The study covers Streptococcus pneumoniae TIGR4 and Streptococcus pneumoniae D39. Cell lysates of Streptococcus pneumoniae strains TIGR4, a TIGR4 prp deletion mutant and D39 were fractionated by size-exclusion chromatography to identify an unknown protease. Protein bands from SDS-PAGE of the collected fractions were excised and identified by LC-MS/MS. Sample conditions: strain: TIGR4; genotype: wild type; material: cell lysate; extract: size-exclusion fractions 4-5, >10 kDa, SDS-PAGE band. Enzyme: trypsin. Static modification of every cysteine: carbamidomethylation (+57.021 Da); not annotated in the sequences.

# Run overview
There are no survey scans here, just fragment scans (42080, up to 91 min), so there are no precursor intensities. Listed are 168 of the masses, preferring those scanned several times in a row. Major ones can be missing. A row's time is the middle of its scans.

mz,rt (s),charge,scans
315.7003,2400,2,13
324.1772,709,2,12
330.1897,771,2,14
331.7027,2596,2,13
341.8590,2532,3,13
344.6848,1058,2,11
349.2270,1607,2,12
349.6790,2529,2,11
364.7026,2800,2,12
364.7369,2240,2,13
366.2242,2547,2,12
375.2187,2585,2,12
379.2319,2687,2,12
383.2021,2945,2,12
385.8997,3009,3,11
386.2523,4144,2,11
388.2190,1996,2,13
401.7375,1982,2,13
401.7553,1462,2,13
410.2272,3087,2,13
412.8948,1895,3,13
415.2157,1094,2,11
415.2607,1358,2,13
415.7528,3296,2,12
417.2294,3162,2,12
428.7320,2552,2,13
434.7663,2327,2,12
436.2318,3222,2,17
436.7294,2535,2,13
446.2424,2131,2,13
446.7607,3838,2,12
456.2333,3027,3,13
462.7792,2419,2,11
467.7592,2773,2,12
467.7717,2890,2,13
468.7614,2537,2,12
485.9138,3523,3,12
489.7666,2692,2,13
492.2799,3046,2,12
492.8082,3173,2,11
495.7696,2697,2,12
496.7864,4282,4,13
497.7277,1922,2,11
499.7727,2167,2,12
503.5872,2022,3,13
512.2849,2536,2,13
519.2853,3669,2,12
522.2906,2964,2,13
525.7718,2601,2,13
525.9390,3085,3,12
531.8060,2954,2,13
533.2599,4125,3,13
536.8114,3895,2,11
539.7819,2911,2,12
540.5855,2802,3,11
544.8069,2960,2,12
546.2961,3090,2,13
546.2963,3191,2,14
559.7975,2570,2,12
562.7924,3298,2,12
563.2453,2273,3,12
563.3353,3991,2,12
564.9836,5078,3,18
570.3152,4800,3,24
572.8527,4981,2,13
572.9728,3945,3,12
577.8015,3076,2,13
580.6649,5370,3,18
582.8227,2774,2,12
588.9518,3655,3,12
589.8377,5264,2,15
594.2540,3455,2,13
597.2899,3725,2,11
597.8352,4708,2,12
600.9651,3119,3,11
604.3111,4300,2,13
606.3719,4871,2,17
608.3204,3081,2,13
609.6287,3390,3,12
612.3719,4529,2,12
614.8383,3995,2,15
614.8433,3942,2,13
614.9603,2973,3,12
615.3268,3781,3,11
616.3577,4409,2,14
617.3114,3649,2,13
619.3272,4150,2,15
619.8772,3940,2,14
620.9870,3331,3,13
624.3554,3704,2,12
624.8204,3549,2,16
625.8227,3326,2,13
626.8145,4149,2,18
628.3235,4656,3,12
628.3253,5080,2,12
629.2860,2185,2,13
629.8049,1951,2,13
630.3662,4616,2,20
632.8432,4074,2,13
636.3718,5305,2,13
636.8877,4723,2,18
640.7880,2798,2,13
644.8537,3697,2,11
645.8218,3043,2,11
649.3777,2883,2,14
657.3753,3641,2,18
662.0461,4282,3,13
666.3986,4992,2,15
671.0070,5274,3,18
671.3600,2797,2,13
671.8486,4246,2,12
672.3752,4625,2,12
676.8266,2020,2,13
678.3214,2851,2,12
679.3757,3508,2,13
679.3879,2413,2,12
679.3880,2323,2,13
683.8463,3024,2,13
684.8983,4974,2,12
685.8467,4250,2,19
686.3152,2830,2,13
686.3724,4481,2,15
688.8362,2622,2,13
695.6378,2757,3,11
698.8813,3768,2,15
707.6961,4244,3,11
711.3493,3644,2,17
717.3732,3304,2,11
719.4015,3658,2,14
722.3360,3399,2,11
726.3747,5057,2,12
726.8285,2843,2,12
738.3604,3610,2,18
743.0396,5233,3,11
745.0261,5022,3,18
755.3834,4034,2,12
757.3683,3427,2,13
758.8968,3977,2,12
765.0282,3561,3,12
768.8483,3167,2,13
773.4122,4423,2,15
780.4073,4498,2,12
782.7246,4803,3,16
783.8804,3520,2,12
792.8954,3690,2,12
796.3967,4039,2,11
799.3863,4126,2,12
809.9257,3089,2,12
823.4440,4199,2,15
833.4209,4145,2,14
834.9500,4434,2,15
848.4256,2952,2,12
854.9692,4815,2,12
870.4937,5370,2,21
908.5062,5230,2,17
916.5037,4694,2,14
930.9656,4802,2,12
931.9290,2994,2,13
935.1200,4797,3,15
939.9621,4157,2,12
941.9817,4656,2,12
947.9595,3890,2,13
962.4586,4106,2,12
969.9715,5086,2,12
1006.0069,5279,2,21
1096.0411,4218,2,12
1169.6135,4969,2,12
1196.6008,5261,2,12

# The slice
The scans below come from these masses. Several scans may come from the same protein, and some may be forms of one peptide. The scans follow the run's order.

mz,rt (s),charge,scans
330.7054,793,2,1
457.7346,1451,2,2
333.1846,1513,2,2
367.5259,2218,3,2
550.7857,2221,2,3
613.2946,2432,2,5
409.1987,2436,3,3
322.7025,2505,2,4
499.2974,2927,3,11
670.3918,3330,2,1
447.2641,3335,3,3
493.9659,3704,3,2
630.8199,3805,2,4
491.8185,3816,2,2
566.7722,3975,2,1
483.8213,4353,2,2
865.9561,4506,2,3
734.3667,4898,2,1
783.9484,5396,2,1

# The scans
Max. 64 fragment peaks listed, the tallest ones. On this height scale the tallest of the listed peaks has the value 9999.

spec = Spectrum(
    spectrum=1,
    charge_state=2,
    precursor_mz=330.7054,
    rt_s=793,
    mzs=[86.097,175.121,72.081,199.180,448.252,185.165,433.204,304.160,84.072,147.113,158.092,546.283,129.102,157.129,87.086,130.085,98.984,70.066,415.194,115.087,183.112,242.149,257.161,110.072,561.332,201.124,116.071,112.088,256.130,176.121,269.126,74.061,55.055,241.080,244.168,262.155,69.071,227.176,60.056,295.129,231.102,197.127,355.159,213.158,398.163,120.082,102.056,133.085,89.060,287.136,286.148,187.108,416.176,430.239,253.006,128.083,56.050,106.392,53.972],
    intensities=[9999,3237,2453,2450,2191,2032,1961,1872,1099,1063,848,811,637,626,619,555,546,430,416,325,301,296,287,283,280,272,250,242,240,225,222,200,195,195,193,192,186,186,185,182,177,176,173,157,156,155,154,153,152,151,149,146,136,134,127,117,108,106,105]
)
Identified fragments: nothing assigned
Candidates: unassigned

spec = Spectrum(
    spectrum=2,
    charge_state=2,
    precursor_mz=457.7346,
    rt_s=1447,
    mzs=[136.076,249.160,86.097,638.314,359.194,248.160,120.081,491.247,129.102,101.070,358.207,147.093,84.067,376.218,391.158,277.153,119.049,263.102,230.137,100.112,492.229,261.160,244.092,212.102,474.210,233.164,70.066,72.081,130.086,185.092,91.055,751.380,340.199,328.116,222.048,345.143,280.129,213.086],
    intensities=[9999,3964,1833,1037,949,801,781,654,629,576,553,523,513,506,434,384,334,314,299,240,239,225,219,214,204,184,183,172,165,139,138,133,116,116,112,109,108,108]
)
Identified fragments:
- y2, 248.160
- y3, 376.218
- y4, 491.247
- y5, 638.314
- b2, 277.153
- y1-H2O, 129.102
- y1-NH3, 130.086
- y3-H2O, 358.207
- y3-NH3, 359.194
- a2, 249.160
- int. LF-CO, 233.164
- int. DQ, 244.092
- int. LF, 261.160
- int. FD, 263.102
- int. FDQ, 391.158
- imm. L/I, 86.097
- imm. Q, 101.070
- imm. F, 120.081
- imm. Y, 136.076
Candidates:
1. YLFDQTK - 99%
Protein: Ribonuclease J (rnjB, A0A4L1HL03)

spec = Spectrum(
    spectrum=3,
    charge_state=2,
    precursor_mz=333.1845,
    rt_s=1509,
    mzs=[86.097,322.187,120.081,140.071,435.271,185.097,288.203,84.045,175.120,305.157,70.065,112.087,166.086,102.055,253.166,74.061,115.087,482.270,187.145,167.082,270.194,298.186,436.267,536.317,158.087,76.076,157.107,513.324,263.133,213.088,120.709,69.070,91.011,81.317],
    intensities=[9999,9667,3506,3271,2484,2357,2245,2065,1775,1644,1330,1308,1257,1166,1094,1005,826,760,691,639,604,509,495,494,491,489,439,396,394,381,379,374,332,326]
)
Identified fragments: nothing assigned
Candidates: unidentified

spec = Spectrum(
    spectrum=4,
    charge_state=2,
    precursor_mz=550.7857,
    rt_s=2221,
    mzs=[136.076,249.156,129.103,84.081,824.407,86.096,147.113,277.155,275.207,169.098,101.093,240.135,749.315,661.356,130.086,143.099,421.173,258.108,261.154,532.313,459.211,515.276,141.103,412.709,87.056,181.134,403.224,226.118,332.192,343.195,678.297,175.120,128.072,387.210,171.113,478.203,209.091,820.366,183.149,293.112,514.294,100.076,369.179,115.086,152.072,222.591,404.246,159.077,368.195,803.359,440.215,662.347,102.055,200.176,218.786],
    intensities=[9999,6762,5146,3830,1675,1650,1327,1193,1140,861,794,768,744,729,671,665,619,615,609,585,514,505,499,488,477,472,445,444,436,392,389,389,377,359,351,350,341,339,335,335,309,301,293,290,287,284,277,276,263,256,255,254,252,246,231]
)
Identified fragments:
- y1, 147.113
- y2, 275.207
- y3, 404.246
- y4, 532.313
- y5, 661.356
- y6, 824.407
- y6²⁺, 412.709
- b2, 277.155
- b3, 440.215
- y1-H2O, 129.103
- y1-NH3, 130.086
- y4-H2O, 514.294
- y4-NH3, 515.276
- a2, 249.156
- int. EQ, 258.108
- int. YE, 293.112
- int. YEQ, 421.173
- imm. K-NH3, 84.081
- imm. L/I, 86.096
- imm. E, 102.055
- imm. Y, 136.076
Candidates:
1. YLYEQEKK - 99%
Protein: Uncharacterized protein (SPD_1928, A0A0H2ZMP5)

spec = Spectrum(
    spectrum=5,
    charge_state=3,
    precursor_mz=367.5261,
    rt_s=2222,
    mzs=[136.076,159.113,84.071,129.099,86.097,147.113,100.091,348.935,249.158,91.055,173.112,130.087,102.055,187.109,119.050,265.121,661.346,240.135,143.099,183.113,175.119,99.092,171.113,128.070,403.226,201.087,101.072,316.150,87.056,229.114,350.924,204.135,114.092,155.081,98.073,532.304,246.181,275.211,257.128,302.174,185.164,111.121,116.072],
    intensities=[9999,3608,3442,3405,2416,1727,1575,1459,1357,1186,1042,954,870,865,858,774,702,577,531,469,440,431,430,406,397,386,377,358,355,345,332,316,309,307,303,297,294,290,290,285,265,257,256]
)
Same neutral mass as scan 4, at another charge and at about the same time. The peaks in common include scan 4's y1, y2, y4 and y5.
Identified fragments:
- y1, 147.113
- y2, 275.211
- y4, 532.304
- y5, 661.346
- y1-NH3, 130.087
- a2, 249.158
- imm. L/I, 86.097
- imm. Q, 101.072
- imm. E, 102.055
- imm. Y, 136.076
Candidates:
1. YLYEQEKK - 90%
Protein: Uncharacterized protein (SPD_1928, A0A0H2ZMP5)

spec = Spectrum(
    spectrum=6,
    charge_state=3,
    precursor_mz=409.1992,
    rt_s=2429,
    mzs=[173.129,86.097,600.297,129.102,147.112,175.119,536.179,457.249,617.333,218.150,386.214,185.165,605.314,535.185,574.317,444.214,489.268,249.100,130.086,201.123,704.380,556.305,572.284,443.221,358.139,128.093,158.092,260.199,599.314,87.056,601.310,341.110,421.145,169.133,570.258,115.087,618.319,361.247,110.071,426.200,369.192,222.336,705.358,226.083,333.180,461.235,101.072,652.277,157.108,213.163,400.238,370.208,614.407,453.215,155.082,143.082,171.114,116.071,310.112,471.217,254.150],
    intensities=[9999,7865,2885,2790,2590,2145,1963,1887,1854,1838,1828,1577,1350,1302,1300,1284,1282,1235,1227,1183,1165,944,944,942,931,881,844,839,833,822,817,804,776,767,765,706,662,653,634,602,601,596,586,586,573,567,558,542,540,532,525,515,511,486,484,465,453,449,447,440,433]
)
Identified fragments:
- y1, 147.112
- y2, 218.150
- y3, 333.180
- y4, 461.235
- y5, 574.317
- b6, 652.277
- y1-H2O, 129.102
- y1-NH3, 130.086
- y2-NH3, 201.123
- y4-H2O, 443.221
- y4-NH3, 444.214
- y5-H2O, 556.305
- b2-NH3, 249.100
- b4-NH3, 421.145
- b5-H2O, 535.185
- b5-NH3, 536.179
- a1, 101.072
- int. HGD, 310.112
- imm. L/I, 86.097
- imm. H, 110.071
Candidates:
1. QHGDDVLQDAK - 99%
Protein: Uncharacterized protein (SPD_1928, A0A0H2ZMP5)

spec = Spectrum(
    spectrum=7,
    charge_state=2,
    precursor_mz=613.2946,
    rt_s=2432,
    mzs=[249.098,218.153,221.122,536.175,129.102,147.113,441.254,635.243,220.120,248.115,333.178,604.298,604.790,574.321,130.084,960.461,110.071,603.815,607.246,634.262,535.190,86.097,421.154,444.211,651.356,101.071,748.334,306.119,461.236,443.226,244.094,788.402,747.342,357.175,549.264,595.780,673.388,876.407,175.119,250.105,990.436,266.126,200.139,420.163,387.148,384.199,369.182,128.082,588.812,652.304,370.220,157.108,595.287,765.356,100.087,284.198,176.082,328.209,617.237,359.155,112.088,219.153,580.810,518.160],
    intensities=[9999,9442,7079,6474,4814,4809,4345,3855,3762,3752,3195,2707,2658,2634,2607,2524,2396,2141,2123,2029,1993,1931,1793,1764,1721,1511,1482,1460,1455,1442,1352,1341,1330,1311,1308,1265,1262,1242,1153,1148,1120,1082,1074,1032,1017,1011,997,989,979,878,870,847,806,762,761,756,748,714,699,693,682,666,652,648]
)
The same neutral mass as scan 6, in a different charge state and at about the same time. Recurring here: scan 6's y1, y2, y3, y4 and y5.
Identified fragments:
- y1, 147.113
- y2, 218.153
- y3, 333.178
- y4, 461.236
- y5, 574.321
- y6, 673.388
- y7, 788.402
- y9, 960.461
- y10²⁺, 549.264
- b2, 266.126
- b7, 765.356
- y1-H2O, 129.102
- y1-NH3, 130.084
- y2-H2O, 200.139
- y4-H2O, 443.226
- y4-NH3, 444.211
- b2-H2O, 248.115
- b2-NH3, 249.098
- b3-NH3, 306.119
- b4-H2O, 420.163
- b4-NH3, 421.154
- b5-H2O, 535.190
- b5-NH3, 536.175
- b6-H2O, 634.262
- b6-NH3, 635.243
- b7-H2O, 747.342
- b7-NH3, 748.334
- b9-H2O, 990.436
- a1, 101.071
- precursor-H2O²⁺, 604.298
- precursor-NH3²⁺, 604.790
- int. QD, 244.094
- int. LQD, 357.175
- imm. L/I, 86.097
- imm. H, 110.071
Candidates:
1. QHGDDVLQDAK - 99%
Protein: Uncharacterized protein (SPD_1928, A0A0H2ZMP5)

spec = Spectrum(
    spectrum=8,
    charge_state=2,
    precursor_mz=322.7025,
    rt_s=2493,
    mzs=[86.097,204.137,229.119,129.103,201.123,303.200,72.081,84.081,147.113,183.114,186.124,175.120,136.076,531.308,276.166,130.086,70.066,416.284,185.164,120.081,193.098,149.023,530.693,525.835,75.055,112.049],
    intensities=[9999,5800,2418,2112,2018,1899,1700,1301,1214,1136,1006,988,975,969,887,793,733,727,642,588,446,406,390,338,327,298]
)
Identified fragments: nothing assigned
Candidates: not identified

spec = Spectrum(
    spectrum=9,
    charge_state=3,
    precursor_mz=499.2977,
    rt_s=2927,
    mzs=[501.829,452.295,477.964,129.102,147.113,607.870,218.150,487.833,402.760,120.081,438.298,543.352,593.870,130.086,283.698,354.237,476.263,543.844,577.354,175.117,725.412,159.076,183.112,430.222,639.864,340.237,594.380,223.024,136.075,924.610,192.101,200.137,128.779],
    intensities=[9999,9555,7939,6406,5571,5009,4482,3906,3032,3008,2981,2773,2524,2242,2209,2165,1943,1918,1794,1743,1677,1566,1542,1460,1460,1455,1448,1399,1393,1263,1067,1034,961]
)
Identified fragments:
- y1, 147.113
- y2, 218.150
- b5, 594.380
- b6²⁺, 354.237
- b7²⁺, 402.760
- b8²⁺, 452.295
- b9²⁺, 501.829
- b11²⁺, 639.864
- y1-H2O, 129.102
- y1-NH3, 130.086
- y2-H2O, 200.137
- y7-CH4SO, 725.412
- b5-NH3, 577.354
- precursor-CH4SO³⁺, 477.964
Candidates:
1. RRPAILPVVM[+15.9949]EAK - 99%
Protein: Ribonuclease J (rnjB, A0A4L1HL03)

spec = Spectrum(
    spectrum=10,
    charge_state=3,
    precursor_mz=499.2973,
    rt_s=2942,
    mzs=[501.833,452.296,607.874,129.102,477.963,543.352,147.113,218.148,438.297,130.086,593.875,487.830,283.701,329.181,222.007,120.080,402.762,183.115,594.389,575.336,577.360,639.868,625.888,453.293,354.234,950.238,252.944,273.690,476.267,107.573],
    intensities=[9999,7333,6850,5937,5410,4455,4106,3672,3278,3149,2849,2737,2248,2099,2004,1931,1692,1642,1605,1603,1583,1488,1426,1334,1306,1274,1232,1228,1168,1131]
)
The same precursor as scan 9 and at about the same time. The peaks in common include that scan's b5, b6²⁺, b7²⁺, b8²⁺, b9²⁺, b11²⁺, y1 and y2.
Identified fragments:
- y1, 147.113
- y2, 218.148
- b5, 594.389
- b6²⁺, 354.234
- b7²⁺, 402.762
- b8²⁺, 452.296
- b9²⁺, 501.833
- b11²⁺, 639.868
- y1-H2O, 129.102
- y1-NH3, 130.086
- y3-H2O, 329.181
- b5-NH3, 577.360
- precursor-CH4SO³⁺, 477.963
Candidates:
1. RRPAILPVVM[+15.9949]EAK - 99%
Protein: Ribonuclease J (rnjB, A0A4L1HL03)

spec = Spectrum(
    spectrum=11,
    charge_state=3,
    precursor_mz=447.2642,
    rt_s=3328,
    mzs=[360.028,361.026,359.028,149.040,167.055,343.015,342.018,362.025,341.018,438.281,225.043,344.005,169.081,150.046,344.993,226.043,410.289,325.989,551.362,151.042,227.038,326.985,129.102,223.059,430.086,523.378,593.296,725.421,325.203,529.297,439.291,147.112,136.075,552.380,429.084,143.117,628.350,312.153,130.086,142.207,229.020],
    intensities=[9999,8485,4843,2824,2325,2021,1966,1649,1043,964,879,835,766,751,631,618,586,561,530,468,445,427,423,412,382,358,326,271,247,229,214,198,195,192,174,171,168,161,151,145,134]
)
Identified fragments:
- y1, 147.112
- y5, 593.296
- b3, 325.203
- b4, 438.281
- b5, 551.362
- y1-H2O, 129.102
- y1-NH3, 130.086
- y5-CH4SO, 529.297
- y7-CH4SO, 725.421
- a4, 410.289
Candidates:
1. RPAILPVVM[+15.9949]EAK - 90%
Protein: Ribonuclease J (rnjB, A0A4L1HL03)

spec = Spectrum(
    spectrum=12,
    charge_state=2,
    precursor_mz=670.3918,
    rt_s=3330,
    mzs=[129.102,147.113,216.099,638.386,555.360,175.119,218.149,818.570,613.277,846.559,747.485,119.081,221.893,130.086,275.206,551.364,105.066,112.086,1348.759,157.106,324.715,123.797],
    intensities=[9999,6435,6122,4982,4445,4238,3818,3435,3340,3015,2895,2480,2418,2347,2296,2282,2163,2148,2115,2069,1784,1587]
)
Against scan 10, the neutral mass is about 156.10 Da lighter. Shared peaks include that scan's y1 and y2. Moved by the same mass, divided by the ion's charge: that scan's b7²⁺ to 324.715 (b6²⁺ here).
Identified fragments:
- y1, 147.113
- y2, 218.149
- b5, 551.364
- b6²⁺, 324.715
- b7, 747.485
- b8, 846.559
- y1-H2O, 129.102
- y1-NH3, 130.086
- imm. R-NH3, 112.086
Candidates:
1. RPAILPVVM[+15.9949]EAK - 99%
Protein: Ribonuclease J (rnjB, A0A4L1HL03)

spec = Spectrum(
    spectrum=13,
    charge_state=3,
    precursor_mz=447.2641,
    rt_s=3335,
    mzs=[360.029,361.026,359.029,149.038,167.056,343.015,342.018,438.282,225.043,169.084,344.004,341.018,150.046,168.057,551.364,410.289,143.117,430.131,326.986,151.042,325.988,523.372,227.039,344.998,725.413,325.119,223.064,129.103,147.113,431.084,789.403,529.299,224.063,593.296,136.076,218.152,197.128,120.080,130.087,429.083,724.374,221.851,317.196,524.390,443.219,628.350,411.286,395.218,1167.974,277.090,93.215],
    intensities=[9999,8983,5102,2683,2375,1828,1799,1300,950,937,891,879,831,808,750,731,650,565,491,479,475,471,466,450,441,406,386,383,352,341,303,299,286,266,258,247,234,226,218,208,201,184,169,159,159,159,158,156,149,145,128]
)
The same precursor as scan 11 and at about the same time. Shared peaks include that scan's b4, b5, y1 and y5.
Identified fragments:
- y1, 147.113
- y2, 218.152
- y5, 593.296
- y7, 789.403
- y7²⁺, 395.218
- b4, 438.282
- b5, 551.364
- y1-H2O, 129.103
- y1-NH3, 130.087
- y5-CH4SO, 529.299
- a4, 410.289
- a5, 523.372
Candidates:
1. RPAILPVVM[+15.9949]EAK - 90%
Protein: Ribonuclease J (rnjB, A0A4L1HL03)

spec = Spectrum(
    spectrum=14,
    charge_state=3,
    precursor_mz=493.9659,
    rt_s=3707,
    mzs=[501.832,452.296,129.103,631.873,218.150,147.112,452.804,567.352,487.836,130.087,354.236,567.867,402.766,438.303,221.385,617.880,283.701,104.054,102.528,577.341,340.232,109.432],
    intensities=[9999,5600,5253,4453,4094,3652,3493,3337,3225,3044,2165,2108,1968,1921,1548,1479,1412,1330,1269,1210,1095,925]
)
Compared with scan 10, this peptide measures about 15.99 Da lighter. Recurring here: scan 10's b6²⁺, b7²⁺, b8²⁺, b9²⁺, y1 and y2. Shifted by that mass, divided by the ion's charge: scan 10's b11²⁺ to 631.873.
Identified fragments:
- y1, 147.112
- y2, 218.150
- b6²⁺, 354.236
- b7²⁺, 402.766
- b8²⁺, 452.296
- b9²⁺, 501.832
- b10²⁺, 567.352
- b11²⁺, 631.873
- y1-H2O, 129.103
- y1-NH3, 130.087
- imm. M, 104.054
Candidates:
1. RRPAILPVVMEAK - 99%
Protein: Ribonuclease J (rnjB, A0A4L1HL03)

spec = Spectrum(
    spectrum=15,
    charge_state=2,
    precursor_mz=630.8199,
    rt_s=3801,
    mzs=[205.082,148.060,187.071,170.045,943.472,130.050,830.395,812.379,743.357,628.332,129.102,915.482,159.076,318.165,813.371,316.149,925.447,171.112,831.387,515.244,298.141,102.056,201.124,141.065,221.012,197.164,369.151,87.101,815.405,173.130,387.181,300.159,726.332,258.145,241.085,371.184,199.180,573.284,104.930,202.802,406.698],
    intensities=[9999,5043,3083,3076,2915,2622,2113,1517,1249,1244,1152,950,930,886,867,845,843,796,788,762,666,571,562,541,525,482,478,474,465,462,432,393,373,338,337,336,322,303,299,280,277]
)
Identified fragments:
- y1, 148.060
- y2, 205.082
- y3, 318.165
- b2, 258.145
- b4, 515.244
- b5, 628.332
- b6, 743.357
- b7, 830.395
- b8, 943.472
- y1-H2O, 130.050
- y2-H2O, 187.071
- y3-H2O, 300.159
- b6-NH3, 726.332
- b7-H2O, 812.379
- a8, 915.482
- int. IG, 171.112
- int. SL-CO, 173.130
- int. SL, 201.124
- int. LDS-H2O, 298.141
- int. LDS, 316.149
- imm. E, 102.056
Candidates:
1. KEEQLDSLIGE - 99%
Protein: Uncharacterized protein (SPD_1928, A0A0H2ZMP5)

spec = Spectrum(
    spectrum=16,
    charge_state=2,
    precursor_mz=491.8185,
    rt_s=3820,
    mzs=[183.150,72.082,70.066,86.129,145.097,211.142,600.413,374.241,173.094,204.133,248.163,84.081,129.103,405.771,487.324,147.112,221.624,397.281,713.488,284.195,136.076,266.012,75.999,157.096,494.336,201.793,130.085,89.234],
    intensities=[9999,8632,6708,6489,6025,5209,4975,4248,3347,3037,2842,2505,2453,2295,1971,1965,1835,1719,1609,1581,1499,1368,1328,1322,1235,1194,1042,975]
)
Identified fragments:
- y1, 147.112
- y2, 204.133
- y4, 374.241
- y5, 487.324
- y6, 600.413
- y7, 713.488
- y8²⁺, 405.771
- b2, 173.094
- y1-H2O, 129.103
- y1-NH3, 130.085
- a2, 145.097
- int. PI-CO, 183.150
- int. PI, 211.142
- int. IIG, 284.195
- int. IIIG, 397.281
- int. PIIIG, 494.336
- imm. P, 70.066
- imm. K-NH3, 84.081
Candidates:
1. TAPIIIGIGK - 99%
Protein: CBS domain membrane protein (SPD_1761, A0A0H2ZLT8)

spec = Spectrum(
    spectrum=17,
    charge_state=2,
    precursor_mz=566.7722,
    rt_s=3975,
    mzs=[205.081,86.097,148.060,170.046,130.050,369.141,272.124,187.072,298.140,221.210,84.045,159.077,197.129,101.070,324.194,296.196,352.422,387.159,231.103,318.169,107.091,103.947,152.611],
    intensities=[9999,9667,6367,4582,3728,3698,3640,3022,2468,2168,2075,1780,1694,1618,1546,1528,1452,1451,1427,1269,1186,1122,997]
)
Relative to scan 15, this peptide measures about 128.10 Da lighter. Recurring here: that scan's y1, y2 and y3.
Identified fragments:
- y1, 148.060
- y2, 205.081
- y3, 318.169
- y1-H2O, 130.050
- y2-H2O, 187.072
- b3-H2O, 369.141
- imm. E-H2O, 84.045
- imm. L/I, 86.097
- imm. Q, 101.070
Candidates:
1. EEQLDSLIGE - 90%
Protein: Uncharacterized protein (SPD_1928, A0A0H2ZMP5)

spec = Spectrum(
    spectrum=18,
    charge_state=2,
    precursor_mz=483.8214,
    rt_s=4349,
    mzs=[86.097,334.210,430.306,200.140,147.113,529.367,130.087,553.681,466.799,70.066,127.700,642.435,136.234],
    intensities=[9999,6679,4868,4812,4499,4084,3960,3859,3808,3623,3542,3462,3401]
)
Identified fragments:
- y1, 147.113
- y4, 430.306
- y5, 529.367
- y1-NH3, 130.087
- imm. P, 70.066
- imm. L/I, 86.097
Candidates:
1. NPILVGILK - 80%
Protein: Hypoxanthine-guanine phosphoribosyltransferase (hpt, Q97TC4), if the peptide is right

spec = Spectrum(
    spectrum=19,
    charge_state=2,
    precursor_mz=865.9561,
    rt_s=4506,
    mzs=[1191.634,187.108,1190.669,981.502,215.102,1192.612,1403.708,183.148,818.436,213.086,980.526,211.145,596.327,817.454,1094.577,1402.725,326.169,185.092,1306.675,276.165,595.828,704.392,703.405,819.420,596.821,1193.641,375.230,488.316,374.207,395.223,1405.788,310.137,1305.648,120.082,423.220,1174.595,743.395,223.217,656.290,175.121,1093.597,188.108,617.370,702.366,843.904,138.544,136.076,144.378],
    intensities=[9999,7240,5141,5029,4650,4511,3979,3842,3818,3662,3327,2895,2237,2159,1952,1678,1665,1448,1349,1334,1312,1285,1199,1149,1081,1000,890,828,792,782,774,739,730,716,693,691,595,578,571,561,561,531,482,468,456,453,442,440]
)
Identified fragments: nothing assigned
Candidates: no reliable match

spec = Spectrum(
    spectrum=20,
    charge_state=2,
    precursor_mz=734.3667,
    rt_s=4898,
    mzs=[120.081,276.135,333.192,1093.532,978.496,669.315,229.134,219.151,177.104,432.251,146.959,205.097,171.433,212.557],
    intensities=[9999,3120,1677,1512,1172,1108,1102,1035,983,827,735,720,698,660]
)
Identified fragments:
- y2, 333.192
- y8, 978.496
- y9, 1093.532
- b3, 276.135
- int. GF-CO, 177.104
- int. GF, 205.097
- imm. F, 120.081
Candidates:
1. AGFVDGFDNIVWK - 90%
Protein: CBS domain membrane protein (SPD_1761, A0A0H2ZLT8)

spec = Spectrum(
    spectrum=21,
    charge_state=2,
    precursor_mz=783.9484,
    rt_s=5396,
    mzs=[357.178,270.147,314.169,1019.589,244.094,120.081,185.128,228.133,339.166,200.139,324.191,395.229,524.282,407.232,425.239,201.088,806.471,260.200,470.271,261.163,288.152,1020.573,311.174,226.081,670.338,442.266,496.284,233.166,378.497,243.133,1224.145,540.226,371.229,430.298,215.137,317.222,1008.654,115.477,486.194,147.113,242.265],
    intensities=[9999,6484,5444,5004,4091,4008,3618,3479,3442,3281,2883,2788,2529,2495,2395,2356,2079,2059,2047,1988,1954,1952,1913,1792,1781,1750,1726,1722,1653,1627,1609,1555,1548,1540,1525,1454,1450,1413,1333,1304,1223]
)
Identified fragments:
- y1, 147.113
- y2, 260.200
- y3, 317.222
- y4, 430.298
- y8, 806.471
- y11, 1019.589
- b3, 288.152
- y8-NH3²⁺, 395.229
- b3-H2O, 270.147
- int. LGG, 228.133
- imm. F, 120.081
Candidates:
1. SSLFLGGVAFGTLGLK - 90%
Protein: Uncharacterized protein (SPD_1928, A0A0H2ZMP5)

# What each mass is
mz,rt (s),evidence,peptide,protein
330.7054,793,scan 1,unknown,-
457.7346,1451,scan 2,YLFDQTK,rnjB
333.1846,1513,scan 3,unknown,-
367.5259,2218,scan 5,YLYEQEKK,Uncharacterized protein (A0A0H2ZMP5)
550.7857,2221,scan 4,YLYEQEKK,Uncharacterized protein (A0A0H2ZMP5)
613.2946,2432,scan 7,QHGDDVLQDAK,Uncharacterized protein (A0A0H2ZMP5)
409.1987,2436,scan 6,QHGDDVLQDAK,Uncharacterized protein (A0A0H2ZMP5)
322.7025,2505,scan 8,unknown,-
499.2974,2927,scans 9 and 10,RRPAILPVVM[+15.9949]EAK,rnjB
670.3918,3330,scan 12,RPAILPVVM[+15.9949]EAK,rnjB
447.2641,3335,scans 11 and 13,RPAILPVVM[+15.9949]EAK,rnjB
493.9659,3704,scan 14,RRPAILPVVMEAK,rnjB
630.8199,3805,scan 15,KEEQLDSLIGE,Uncharacterized protein (A0A0H2ZMP5)
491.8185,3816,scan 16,TAPIIIGIGK,CBS domain membrane protein (A0A0H2ZLT8)
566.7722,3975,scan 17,EEQLDSLIGE,Uncharacterized protein (A0A0H2ZMP5)
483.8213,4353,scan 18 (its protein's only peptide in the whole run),NPILVGILK (uncertain),"hpt, if the peptide is right (rests on one peptide)"
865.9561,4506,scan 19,unknown,-
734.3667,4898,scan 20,AGFVDGFDNIVWK,CBS domain membrane protein (A0A0H2ZLT8)
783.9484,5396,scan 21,SSLFLGGVAFGTLGLK,Uncharacterized protein (A0A0H2ZMP5)

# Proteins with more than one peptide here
- Scans 2, 9, 10, 11, 12, 13 and 14: 3 peptides of Ribonuclease J (rnjB, A0A4L1HL03). These scans cover residues 534-553 of its 553 residues.
- Scans 4, 5, 6, 7, 15, 17 and 21: 5 peptides of Uncharacterized protein (SPD_1928, A0A0H2ZMP5). These scans cover residues 26-41 and 75-103 of its 103 residues.
- Scans 16 and 20: 2 peptides of CBS domain membrane protein (SPD_1761, A0A0H2ZLT8). These scans cover residues 141-150 and 272-284 of its 443 residues.